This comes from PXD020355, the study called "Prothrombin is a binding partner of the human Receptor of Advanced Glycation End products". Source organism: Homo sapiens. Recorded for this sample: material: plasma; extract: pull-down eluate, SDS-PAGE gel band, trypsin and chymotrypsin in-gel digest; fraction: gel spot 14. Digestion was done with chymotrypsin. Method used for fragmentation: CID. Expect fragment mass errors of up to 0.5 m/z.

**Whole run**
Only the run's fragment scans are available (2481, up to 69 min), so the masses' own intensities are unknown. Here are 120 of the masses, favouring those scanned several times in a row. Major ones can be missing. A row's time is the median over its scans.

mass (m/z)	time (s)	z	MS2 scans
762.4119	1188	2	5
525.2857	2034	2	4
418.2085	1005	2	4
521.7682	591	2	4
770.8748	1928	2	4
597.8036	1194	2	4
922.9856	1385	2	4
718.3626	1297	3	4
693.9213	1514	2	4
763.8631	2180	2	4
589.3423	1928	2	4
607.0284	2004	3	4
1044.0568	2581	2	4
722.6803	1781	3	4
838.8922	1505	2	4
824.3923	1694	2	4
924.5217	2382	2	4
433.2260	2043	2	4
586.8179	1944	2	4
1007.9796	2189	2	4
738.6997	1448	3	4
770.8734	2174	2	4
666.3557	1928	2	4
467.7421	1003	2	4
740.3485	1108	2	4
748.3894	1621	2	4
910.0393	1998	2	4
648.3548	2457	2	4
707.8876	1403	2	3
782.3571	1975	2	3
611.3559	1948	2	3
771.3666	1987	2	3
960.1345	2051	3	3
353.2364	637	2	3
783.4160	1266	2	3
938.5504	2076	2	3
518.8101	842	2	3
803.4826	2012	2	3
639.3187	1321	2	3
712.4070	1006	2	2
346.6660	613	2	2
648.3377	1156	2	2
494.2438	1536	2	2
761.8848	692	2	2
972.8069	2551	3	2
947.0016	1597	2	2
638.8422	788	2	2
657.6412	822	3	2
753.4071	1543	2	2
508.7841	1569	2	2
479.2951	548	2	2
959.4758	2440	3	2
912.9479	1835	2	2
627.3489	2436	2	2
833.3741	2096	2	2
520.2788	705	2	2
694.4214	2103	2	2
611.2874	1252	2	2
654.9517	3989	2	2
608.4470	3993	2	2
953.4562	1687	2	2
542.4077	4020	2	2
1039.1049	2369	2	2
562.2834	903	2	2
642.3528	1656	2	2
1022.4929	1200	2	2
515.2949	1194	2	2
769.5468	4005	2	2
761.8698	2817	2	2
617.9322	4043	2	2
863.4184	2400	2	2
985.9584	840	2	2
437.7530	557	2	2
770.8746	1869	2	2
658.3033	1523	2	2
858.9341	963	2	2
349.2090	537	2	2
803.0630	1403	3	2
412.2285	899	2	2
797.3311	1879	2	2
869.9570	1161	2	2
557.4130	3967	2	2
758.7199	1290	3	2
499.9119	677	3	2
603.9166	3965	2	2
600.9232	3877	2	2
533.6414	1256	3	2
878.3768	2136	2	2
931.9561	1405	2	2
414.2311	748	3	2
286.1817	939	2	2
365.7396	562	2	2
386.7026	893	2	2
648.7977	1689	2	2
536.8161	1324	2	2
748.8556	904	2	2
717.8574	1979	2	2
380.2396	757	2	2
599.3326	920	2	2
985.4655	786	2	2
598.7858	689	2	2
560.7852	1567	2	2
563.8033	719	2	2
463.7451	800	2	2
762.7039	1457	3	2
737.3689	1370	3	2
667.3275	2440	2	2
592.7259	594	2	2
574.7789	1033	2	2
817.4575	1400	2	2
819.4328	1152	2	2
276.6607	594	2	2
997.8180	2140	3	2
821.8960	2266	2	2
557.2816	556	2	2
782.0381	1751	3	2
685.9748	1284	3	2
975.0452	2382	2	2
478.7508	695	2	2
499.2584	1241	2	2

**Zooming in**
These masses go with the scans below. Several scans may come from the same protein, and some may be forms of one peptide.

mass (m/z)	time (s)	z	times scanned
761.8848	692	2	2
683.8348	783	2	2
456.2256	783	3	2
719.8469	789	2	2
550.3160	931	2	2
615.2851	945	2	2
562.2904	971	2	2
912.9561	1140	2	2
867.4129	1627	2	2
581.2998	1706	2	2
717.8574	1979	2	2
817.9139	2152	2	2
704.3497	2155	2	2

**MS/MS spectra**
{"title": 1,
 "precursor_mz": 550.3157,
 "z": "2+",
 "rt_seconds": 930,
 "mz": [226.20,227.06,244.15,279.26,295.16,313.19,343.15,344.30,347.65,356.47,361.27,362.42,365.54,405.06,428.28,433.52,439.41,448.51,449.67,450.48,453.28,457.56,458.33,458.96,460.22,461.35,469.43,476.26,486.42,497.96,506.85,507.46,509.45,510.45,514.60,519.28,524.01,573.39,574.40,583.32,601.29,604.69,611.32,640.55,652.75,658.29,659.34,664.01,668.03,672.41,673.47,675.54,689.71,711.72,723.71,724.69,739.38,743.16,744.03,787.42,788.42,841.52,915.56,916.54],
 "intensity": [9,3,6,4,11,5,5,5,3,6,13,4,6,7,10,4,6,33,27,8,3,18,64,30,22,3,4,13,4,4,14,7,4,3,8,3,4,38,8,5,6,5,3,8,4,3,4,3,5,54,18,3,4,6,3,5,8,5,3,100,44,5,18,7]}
Best candidate: SPKDVLVRW, 99%
Interpreted peaks: b3-H2O+ 295.16; b3+ 313.19; y2+ 361.27; y2+ 13C 362.42; b4+ 428.28; b8++ 448.51; y7++ 458.33; y3+ 460.22; y3+ 13C 461.35; y8++ 506.85; y4+ 573.39; y4+ 13C 574.40; y5+ 672.41; y5+ 13C 673.47; b7+ 739.38; y6+ 787.42; y6+ 13C 788.42; y7+ 915.56; y7+ 13C 916.54

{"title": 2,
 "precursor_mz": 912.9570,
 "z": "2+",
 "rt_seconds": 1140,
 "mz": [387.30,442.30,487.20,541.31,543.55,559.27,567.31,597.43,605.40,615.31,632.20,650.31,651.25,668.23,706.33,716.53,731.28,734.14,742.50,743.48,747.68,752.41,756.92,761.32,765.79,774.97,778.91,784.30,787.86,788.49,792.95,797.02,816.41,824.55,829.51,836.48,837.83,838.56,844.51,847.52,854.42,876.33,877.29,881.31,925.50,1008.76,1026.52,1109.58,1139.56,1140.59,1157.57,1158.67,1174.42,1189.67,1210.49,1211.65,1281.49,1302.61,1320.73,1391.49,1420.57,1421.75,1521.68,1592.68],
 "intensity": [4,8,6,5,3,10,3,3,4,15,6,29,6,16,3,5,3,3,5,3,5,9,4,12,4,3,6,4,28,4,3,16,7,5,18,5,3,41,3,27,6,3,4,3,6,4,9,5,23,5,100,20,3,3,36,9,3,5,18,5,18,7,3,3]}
Best candidate: TC[+57.0215]TAAYPESKTPLTATL, 99%
Interpreted peaks: b5-H2O+ 487.20; y6+ 615.31; b6-H2O+ 650.31; b6-H2O+ 13C 651.25; b6+ 668.23; b14-H2O++ 752.41; b14++ 761.32; b15-H2O++ 787.86; b15++ 797.02; b16-H2O++ 838.56; y8+ 844.51; b16++ 847.52; b8-H2O+ 876.33; b10+ 1109.58; y11-H2O+ 1139.56; y11+ 1157.57; y11+ 13C 1158.67; b11+ 1210.49; b11+ 13C 1211.65; y12-H2O+ 1302.61; y12+ 1320.73; b13+ 1420.57; b13+ 13C 1421.75; b14+ 1521.68; b15+ 1592.68

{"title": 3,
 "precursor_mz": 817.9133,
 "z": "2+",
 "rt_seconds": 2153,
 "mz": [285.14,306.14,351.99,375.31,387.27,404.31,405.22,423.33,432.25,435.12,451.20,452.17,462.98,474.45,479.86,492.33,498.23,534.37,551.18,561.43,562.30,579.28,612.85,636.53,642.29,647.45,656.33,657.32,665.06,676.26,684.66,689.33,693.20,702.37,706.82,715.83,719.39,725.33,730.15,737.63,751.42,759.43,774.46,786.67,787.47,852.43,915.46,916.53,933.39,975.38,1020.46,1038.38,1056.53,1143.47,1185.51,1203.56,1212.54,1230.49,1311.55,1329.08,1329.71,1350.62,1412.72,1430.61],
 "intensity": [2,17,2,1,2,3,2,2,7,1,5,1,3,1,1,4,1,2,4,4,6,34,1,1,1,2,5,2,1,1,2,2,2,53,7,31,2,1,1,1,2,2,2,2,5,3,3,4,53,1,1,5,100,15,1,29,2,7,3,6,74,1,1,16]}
Best candidate: VQGFFPQEPLSVTW, 99%
Interpreted peaks: b3+ 285.14; y2+ 306.14; a4+ 404.31; b4+ 432.25; y4+ 492.33; a5+ 551.18; b5-NH3+ 562.30; b5+ 579.28; y6+ 702.37; b7-NH3+ 787.47; b8-H2O+ 915.46; b8-NH3+ 916.53; b8+ 933.39; y9-H2O+ 1038.38; y9+ 1056.53; b10+ 1143.47; y10+ 1203.56; b11-H2O+ 1212.54; b11+ 1230.49; b12-H2O+ 1311.55; b12+ 1329.71; b13+ 1430.61

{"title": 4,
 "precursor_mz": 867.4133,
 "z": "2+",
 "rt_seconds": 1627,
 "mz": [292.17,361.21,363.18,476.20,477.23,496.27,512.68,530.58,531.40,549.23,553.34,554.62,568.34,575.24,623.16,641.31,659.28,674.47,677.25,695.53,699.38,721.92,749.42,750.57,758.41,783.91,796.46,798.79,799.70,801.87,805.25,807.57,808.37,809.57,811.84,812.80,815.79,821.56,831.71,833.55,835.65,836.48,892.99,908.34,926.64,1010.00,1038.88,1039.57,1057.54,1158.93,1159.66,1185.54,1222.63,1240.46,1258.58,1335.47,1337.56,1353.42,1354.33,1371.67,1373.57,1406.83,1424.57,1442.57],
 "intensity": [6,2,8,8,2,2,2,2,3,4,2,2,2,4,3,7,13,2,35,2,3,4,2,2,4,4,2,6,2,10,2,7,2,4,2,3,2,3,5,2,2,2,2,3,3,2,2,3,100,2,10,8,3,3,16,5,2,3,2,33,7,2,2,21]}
Best candidate: SLC[+57.0215]STQPDGNVVIAC[+57.0215]L, 99%
Interpreted peaks: y2+ 292.17; y3+ 363.18; y4+ 476.20; y4+ 13C 477.23; b5+ 549.23; y5+ 575.24; b6-H2O+ 659.28; y6+ 674.47; b6+ 677.25; y10-H2O+ 1039.57; y10+ 1057.54; b11+ 1159.66; y11+ 1185.54; b12-H2O+ 1240.46; b12+ 1258.58; b13+ 1371.67; y13+ 1373.57; b14+ 1442.57

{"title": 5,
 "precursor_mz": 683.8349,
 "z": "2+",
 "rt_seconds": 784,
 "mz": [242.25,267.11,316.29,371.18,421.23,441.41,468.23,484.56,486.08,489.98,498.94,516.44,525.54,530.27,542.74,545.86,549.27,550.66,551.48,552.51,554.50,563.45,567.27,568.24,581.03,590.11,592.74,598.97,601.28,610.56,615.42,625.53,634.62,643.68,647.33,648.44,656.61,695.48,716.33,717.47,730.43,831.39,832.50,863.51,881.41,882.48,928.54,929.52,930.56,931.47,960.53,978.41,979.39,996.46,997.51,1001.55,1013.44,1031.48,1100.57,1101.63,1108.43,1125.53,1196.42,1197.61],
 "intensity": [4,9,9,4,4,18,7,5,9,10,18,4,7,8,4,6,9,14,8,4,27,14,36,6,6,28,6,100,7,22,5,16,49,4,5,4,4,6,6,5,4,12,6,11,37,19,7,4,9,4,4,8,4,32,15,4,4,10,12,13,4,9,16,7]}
Best candidate: VAAEDWKKGDTF, 99%
Interpreted peaks: b3+ 242.25; y2+ 267.11; b4+ 371.18; y4-H2O+ 421.23; y7++ 441.41; b5-H2O+ 468.23; b5+ 486.08; y8++ 498.94; y5-H2O+ 549.27; y9++ 563.45; y5+ 567.27; y5+ 13C 568.24; y10++ 598.97; y11-H2O++ 625.53; y11++ 634.62; y6+ 695.48; y7-H2O+ 863.51; y7+ 881.41; y7+ 13C 882.48; b8+ 928.54; b8+ 13C 929.52; y8-H2O+ 978.41; y8+ 996.46; y8+ 13C 997.51; b10+ 1100.57; y9-NH3+ 1108.43; y9+ 1125.53; y10+ 1196.42; y10+ 13C 1197.61

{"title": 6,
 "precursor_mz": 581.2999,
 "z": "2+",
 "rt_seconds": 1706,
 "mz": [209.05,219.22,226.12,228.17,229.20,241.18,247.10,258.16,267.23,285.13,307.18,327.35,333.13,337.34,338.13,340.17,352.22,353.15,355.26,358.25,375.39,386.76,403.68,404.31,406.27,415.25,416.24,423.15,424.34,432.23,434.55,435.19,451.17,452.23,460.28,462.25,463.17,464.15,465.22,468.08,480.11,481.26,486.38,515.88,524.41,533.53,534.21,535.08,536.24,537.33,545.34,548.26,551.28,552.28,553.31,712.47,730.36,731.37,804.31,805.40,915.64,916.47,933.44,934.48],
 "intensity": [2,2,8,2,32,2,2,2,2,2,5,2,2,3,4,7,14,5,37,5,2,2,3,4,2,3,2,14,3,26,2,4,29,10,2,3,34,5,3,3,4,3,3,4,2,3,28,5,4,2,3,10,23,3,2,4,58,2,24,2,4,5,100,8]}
Against scan 3, the neutral mass is about 473.23 Da lighter. Recurring here: that scan's b3+, b4+ and b8+. Moved by the same mass: scan 3's y6+ to 229.20 (y2+ here), y10+ to 730.36 (y6+ here).
Best candidate: VQGFFPQEPL, 95%
Interpreted peaks: b2+ 228.17; y2+ 229.20; b3-H2O+ 267.23; b3+ 285.13; y3-H2O+ 340.17; y3+ 358.25; a4+ 404.31; b4-NH3+ 415.25; b4+ 432.23; y4+ 486.38; a5+ 551.28; y6-H2O+ 712.47; y6+ 730.36; y6+ 13C 731.37; b7+ 804.31; b7+ 13C 805.40; b8+ 933.44

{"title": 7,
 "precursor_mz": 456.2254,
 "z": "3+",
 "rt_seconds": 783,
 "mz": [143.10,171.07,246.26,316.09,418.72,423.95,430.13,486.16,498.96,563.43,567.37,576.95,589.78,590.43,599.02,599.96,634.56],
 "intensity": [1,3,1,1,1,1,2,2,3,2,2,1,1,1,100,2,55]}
The same neutral mass as scan 5, at another charge and at about the same time. Recurring here: that scan's b5+, y8++, y10++ and y11++.
Best candidate: VAAEDWKKGDTF, 99%
Interpreted peaks: b2+ 171.07; b5+ 486.16; y8++ 498.96; y10++ 599.02; y11++ 634.56

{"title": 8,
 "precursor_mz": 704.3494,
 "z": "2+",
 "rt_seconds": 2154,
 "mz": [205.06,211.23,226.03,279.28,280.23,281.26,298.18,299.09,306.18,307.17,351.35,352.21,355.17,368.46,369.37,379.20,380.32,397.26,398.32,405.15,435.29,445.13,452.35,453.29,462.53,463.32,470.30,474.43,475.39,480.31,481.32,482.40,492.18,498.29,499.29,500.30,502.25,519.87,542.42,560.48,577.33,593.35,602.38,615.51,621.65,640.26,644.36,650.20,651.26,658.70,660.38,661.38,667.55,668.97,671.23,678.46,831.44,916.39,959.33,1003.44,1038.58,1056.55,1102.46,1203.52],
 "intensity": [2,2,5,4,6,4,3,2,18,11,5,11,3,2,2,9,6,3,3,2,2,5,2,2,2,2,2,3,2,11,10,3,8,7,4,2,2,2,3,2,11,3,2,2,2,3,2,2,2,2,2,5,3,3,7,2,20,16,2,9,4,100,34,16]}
Compared with scan 3, the neutral mass is about 227.13 Da lighter. Recurring here: scan 3's y2+, y4+ and y9+. Moved by the same mass: that scan's b5+ to 352.21 (b3+ here), b10+ to 916.39 (b8+ here), b11+ to 1003.44 (b9+ here), b12+ to 1102.46 (b10+ here).
Best candidate: GFFPQEPLSVTW, 99%
Interpreted peaks: y2+ 306.18; b3+ 352.21; y3+ 405.15; y4+ 492.18; b5+ 577.33; y7+ 831.44; b8+ 916.39; b9+ 1003.44; y9-H2O+ 1038.58; y9+ 1056.55; b10+ 1102.46; y10+ or b11+ 1203.52

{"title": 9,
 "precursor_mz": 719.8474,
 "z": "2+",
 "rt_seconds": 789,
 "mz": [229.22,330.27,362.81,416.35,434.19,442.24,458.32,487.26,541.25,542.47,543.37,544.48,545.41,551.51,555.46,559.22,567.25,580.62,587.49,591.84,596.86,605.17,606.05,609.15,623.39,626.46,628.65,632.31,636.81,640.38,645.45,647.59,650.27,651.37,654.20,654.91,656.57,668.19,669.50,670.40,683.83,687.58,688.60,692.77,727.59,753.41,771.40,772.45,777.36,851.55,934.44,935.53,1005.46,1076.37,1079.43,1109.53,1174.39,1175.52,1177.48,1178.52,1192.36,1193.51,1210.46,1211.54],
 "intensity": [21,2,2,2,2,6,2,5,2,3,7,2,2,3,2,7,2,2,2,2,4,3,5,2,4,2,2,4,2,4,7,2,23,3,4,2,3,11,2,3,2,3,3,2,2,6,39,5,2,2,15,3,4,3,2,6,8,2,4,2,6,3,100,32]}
Compared with scan 2, the neutral mass is about 386.22 Da lighter. Shared peaks include that scan's b6+, b10+ and b11+. Moved by the same mass: scan 2's y6+ to 229.22 (y2+ here), y11+ to 771.40 (y7+ here), y12+ to 934.44 (y8+ here).
Best candidate: TC[+57.0215]TAAYPESKTPL, 99%
Interpreted peaks: y2+ 229.22; y3+ 330.27; b5-H2O+ 487.26; y5+ 545.41; b6-H2O+ 650.27; b6-H2O+ 13C 651.37; b6+ 668.19; y7-H2O+ 753.41; y7+ 771.40; y7+ 13C 772.45; y8+ 934.44; y8+ 13C 935.53; y9+ 1005.46; b10+ 1109.53; y11+ 1177.48; y11+ 13C 1178.52; b11+ 1210.46; b11+ 13C 1211.54

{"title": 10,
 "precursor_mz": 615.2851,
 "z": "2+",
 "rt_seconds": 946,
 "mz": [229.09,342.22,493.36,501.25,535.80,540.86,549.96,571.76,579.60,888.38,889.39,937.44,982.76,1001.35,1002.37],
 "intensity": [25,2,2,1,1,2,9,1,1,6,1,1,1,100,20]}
Best candidate: SC[+57.0215]M[+15.9949]VGHEALPL, 95%
Interpreted peaks: y2+ 229.09; y3+ 342.22; b10-H2O++ 540.86; b10++ 549.96; b8+ 888.38; b8+ 13C 889.39; b9+ 1001.35; b9+ 13C 1002.37

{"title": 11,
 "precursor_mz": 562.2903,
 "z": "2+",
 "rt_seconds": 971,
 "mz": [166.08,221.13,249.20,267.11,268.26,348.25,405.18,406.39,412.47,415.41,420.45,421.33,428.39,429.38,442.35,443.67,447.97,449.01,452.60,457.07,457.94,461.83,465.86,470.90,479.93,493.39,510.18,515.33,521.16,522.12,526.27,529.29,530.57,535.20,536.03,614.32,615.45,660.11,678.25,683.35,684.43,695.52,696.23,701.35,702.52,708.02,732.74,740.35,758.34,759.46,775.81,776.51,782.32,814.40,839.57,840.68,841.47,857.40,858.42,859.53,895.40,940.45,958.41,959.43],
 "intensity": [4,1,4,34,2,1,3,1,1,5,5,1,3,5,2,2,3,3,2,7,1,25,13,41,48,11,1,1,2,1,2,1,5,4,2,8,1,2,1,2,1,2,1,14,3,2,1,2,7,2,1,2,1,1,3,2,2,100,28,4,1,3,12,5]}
Best candidate: TGLRDASGVTF, 99%
Interpreted peaks: y1+ 166.08; y2-H2O+ 249.20; y2+ 267.11; y4-H2O+ 405.18; b4+ 428.39; b10-H2O++ 470.90; b10++ 479.93; b6+ 614.32; b6+ 13C 615.45; b7+ 701.35; b7+ 13C 702.52; b8+ 758.34; b8+ 13C 759.46; b9+ 857.40; b9+ 13C 858.42; b10-H2O+ 940.45; b10+ 958.41; b10+ 13C 959.43

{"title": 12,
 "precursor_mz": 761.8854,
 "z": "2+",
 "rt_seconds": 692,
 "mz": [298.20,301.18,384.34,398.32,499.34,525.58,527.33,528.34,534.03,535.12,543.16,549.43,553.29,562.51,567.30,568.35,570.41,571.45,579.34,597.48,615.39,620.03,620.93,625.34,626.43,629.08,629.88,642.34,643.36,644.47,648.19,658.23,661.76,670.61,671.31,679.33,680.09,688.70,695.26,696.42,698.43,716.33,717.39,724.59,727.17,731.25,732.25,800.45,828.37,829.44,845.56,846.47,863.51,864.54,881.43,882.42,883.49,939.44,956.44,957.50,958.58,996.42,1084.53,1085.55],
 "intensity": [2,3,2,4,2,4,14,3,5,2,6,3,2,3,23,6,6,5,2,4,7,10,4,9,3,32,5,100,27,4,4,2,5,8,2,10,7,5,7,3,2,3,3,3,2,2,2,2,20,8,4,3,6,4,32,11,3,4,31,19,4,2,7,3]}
Relative to scan 5, the neutral mass is about 156.10 Da heavier. Recurring here: scan 5's y5+, y6+, y7+ and y8+. Moved by the same mass: scan 5's b3+ to 398.32 (b4+ here), b4+ to 527.33 (b5+ here), b5+ to 642.34 (b6+ here), b8+ to 1084.53 (b9+ here).
Best candidate: RVAAEDWKKGDTF, 99%
Interpreted peaks: b4+ 398.32; b5+ 527.33; b5+ 13C 528.34; y5+ 567.30; y5+ 13C 568.35; b11-H2O++ 620.03; b6-NH3+ or y11-H2O++ 625.34; b11++ 629.08; b6+ 642.34; b6+ 13C 643.36; b12++ 679.33; y6+ 695.26; y6+ 13C 696.42; b7+ 828.37; b7+ 13C 829.44; y7-H2O+ 863.51; y7-H2O+ 13C 864.54; y7+ 881.43; y7+ 13C 882.42; b8-NH3+ 939.44; b8+ 956.44; b8+ 13C 957.50; y8+ 996.42; b9+ 1084.53; b9+ 13C 1085.55

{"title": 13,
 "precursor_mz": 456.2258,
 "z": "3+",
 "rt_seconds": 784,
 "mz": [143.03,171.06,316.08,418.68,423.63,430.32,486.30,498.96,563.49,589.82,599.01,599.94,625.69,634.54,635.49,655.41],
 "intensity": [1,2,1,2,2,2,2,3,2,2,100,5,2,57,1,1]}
The same neutral mass as scan 5, in a different charge state and at about the same time. The peaks in common include scan 5's y8++, y9++, y10++ and y11++.
Best candidate: VAAEDWKKGDTF, 90%
Interpreted peaks: b2+ 171.06; y8++ 498.96; y9++ 563.49; y10++ 599.01; y11++ 634.54

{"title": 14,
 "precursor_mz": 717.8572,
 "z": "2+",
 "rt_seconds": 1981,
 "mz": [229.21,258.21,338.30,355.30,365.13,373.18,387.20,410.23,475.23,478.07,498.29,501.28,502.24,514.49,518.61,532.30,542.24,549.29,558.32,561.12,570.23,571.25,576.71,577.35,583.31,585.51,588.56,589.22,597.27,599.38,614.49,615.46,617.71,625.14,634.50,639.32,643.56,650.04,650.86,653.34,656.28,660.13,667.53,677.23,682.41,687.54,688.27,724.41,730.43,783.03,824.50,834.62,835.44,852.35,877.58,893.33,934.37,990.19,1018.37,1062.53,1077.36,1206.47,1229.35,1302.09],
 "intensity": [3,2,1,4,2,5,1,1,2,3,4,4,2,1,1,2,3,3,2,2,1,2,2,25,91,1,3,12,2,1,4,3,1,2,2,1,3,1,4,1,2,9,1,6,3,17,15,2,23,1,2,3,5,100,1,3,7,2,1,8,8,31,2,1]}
Against scan 6, this peptide measures about 273.11 Da heavier. Recurring here: scan 6's y2+ and y6+. Moved by the same mass: scan 6's b2+ to 501.28 (b4+ here), b3+ to 558.32 (b5+ here), b7+ to 1077.36 (b9+ here), b8+ to 1206.47 (b10+ here).
Best candidate: C[+57.0215]LVQGFFPQEPL, 99%
Interpreted peaks: y2+ 229.21; b3-H2O+ 355.30; b3+ 373.18; b4+ 501.28; b5+ 558.32; y5+ 583.31; b6-NH3+ 688.27; y6+ 730.43; b7-NH3+ 835.44; b7+ 852.35; y8+ 934.37; y9+ 1062.53; b9+ 1077.36; b10+ 1206.47

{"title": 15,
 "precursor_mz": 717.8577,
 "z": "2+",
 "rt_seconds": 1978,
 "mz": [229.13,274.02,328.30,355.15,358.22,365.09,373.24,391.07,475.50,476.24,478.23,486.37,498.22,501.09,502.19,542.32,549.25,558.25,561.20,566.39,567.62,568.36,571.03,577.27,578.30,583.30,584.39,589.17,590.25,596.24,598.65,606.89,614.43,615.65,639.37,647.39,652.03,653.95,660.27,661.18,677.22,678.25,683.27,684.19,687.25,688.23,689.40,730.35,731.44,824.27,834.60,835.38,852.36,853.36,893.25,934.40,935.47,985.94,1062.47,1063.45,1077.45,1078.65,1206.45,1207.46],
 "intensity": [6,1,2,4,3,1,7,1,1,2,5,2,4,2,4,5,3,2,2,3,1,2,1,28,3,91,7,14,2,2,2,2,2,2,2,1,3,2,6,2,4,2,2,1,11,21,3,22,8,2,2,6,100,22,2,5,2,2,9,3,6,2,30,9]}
The same precursor as scan 14 and at about the same time. Recurring here: scan 14's b7+, b9+, b10+, y2+, y5+, y6+, y8+ and y9+.
Best candidate: C[+57.0215]LVQGFFPQEPL, 99%
Interpreted peaks: y2+ 229.13; b3-H2O+ 355.15; y3+ 358.22; b3+ 373.24; y4+ 486.37; b4+ 501.09; y5+ 583.30; y5+ 13C 584.39; a6+ 677.22; b6-H2O+ 687.25; b6-NH3+ 688.23; b6-NH3+ 13C 689.40; y6+ 730.35; y6+ 13C 731.44; b7-NH3+ 835.38; b7+ 852.36; b7+ 13C 853.36; y8+ 934.40; y8+ 13C 935.47; y9+ 1062.47; y9+ 13C 1063.45; b9+ 1077.45; b9+ 13C 1078.65; b10+ 1206.45; b10+ 13C 1207.46

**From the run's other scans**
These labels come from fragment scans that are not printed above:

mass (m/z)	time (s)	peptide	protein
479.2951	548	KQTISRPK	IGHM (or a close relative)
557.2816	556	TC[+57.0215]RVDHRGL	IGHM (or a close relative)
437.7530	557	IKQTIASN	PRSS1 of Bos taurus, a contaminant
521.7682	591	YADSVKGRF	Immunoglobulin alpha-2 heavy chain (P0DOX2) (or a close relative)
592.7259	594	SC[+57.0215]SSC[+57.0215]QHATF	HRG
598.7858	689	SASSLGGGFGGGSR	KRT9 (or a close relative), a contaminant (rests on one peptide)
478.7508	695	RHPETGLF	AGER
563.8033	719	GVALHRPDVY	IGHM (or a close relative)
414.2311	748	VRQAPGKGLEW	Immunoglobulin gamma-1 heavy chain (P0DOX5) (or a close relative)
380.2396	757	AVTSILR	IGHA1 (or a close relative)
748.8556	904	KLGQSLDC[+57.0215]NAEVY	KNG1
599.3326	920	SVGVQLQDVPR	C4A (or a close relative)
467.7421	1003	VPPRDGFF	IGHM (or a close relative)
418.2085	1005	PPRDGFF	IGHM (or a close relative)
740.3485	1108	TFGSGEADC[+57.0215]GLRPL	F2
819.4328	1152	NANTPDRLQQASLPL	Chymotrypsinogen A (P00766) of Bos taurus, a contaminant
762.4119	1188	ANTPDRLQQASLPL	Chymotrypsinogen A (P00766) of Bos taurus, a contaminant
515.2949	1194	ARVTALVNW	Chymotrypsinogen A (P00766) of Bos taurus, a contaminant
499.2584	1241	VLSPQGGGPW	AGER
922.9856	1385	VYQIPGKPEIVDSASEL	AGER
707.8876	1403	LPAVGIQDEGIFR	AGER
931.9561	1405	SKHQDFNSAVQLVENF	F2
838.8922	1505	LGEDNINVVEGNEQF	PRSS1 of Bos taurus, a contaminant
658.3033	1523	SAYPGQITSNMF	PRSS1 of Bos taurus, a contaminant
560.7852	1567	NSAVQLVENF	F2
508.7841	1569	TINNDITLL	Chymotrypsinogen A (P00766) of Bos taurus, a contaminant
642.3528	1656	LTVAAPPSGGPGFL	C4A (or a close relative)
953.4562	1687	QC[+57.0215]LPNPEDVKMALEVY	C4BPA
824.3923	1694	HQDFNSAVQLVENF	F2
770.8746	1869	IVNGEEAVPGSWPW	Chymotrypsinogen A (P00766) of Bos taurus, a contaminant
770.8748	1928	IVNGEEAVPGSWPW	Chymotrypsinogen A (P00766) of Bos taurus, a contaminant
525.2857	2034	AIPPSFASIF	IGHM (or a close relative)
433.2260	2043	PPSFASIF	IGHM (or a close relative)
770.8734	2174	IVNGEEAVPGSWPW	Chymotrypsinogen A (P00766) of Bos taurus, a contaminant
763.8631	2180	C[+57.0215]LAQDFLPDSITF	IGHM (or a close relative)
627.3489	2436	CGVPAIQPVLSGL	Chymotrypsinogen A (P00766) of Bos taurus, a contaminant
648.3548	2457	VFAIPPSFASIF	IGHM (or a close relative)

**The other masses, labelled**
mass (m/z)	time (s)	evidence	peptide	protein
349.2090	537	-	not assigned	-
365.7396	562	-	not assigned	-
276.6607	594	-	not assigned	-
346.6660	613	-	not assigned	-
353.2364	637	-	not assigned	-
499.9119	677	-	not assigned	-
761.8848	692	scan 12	RVAAEDWKKGDTF	IGHA1
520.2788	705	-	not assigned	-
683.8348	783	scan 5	VAAEDWKKGDTF	IGHA1
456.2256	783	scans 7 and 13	VAAEDWKKGDTF	IGHA1
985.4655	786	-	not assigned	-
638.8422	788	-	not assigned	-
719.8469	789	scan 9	TC[+57.0215]TAAYPESKTPL	IGHA1
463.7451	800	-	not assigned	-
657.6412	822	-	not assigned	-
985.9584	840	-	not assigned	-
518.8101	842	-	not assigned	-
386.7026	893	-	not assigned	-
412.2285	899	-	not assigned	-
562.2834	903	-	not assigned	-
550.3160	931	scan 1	SPKDVLVRW	IGHA1 (or a close relative)
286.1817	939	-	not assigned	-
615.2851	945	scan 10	SC[+57.0215]M[+15.9949]VGHEALPL	IGHA1 (or a close relative)
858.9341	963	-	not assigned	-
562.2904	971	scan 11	TGLRDASGVTF	IGHA1
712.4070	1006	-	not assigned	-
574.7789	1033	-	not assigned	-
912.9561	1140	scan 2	TC[+57.0215]TAAYPESKTPLTATL	IGHA1
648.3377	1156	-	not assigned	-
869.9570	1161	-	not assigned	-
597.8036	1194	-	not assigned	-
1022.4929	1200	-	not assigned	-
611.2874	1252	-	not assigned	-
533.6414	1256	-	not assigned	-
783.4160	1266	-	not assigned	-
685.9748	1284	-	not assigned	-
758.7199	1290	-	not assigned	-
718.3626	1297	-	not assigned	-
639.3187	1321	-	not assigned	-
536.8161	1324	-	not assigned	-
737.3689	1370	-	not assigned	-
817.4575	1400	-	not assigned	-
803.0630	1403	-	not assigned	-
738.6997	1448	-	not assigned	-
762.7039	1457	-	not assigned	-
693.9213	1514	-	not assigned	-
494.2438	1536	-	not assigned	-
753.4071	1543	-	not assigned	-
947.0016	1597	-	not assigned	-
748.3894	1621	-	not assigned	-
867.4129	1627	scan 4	SLC[+57.0215]STQPDGNVVIAC[+57.0215]L	IGHA1
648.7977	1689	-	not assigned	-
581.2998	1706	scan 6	VQGFFPQEPL	IGHA1 (or a close relative)
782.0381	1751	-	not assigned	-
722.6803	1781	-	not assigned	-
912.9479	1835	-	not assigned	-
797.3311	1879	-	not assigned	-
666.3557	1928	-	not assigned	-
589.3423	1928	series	likely an ethoxylated polymer, one of a series with steps of C2H4O	-
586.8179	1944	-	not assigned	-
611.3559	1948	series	likely an ethoxylated polymer, one of a series with steps of C2H4O	-
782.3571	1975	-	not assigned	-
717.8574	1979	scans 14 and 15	C[+57.0215]LVQGFFPQEPL	IGHA1 (or a close relative)
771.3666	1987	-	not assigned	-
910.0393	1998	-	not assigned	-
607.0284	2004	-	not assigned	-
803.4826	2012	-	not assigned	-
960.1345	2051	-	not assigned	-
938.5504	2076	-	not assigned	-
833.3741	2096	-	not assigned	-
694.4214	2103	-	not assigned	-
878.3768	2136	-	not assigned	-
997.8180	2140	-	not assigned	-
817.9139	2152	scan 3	VQGFFPQEPLSVTW	IGHA1 (or a close relative)
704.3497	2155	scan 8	GFFPQEPLSVTW	IGHA1 (or a close relative)
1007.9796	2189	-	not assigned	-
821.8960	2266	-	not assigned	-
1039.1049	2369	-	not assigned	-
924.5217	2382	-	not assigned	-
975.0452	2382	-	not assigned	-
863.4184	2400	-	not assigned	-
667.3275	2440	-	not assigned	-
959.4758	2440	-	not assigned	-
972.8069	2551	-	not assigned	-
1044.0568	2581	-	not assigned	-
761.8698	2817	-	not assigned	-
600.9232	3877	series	likely an ethoxylated polymer, one of a series with steps of C2H4O	-
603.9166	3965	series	likely an ethoxylated polymer, one of a series with steps of C2H4O	-
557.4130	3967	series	likely an ethoxylated polymer, one of a series with steps of C2H4O	-
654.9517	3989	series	likely an ethoxylated polymer, one of a series with steps of C2H4O	-
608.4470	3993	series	likely an ethoxylated polymer, one of a series with steps of C2H4O	-
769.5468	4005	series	likely an ethoxylated polymer, one of a series with steps of C2H4O	-
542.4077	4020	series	likely an ethoxylated polymer, one of a series with steps of C2H4O	-
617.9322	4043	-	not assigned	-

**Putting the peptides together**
- Scans 1, 2, 3, 4, 5, 6, 7, 8, 9, 10, 11, 12, 13, 14 and 15: 12 peptides of Immunoglobulin heavy constant alpha 1 (IGHA1, P01876). These scans cover residues 12-41, 150-160, 203-219, 256-264 and 299-322 of its 398 residues. 6 of the peptides could also come from a close relative.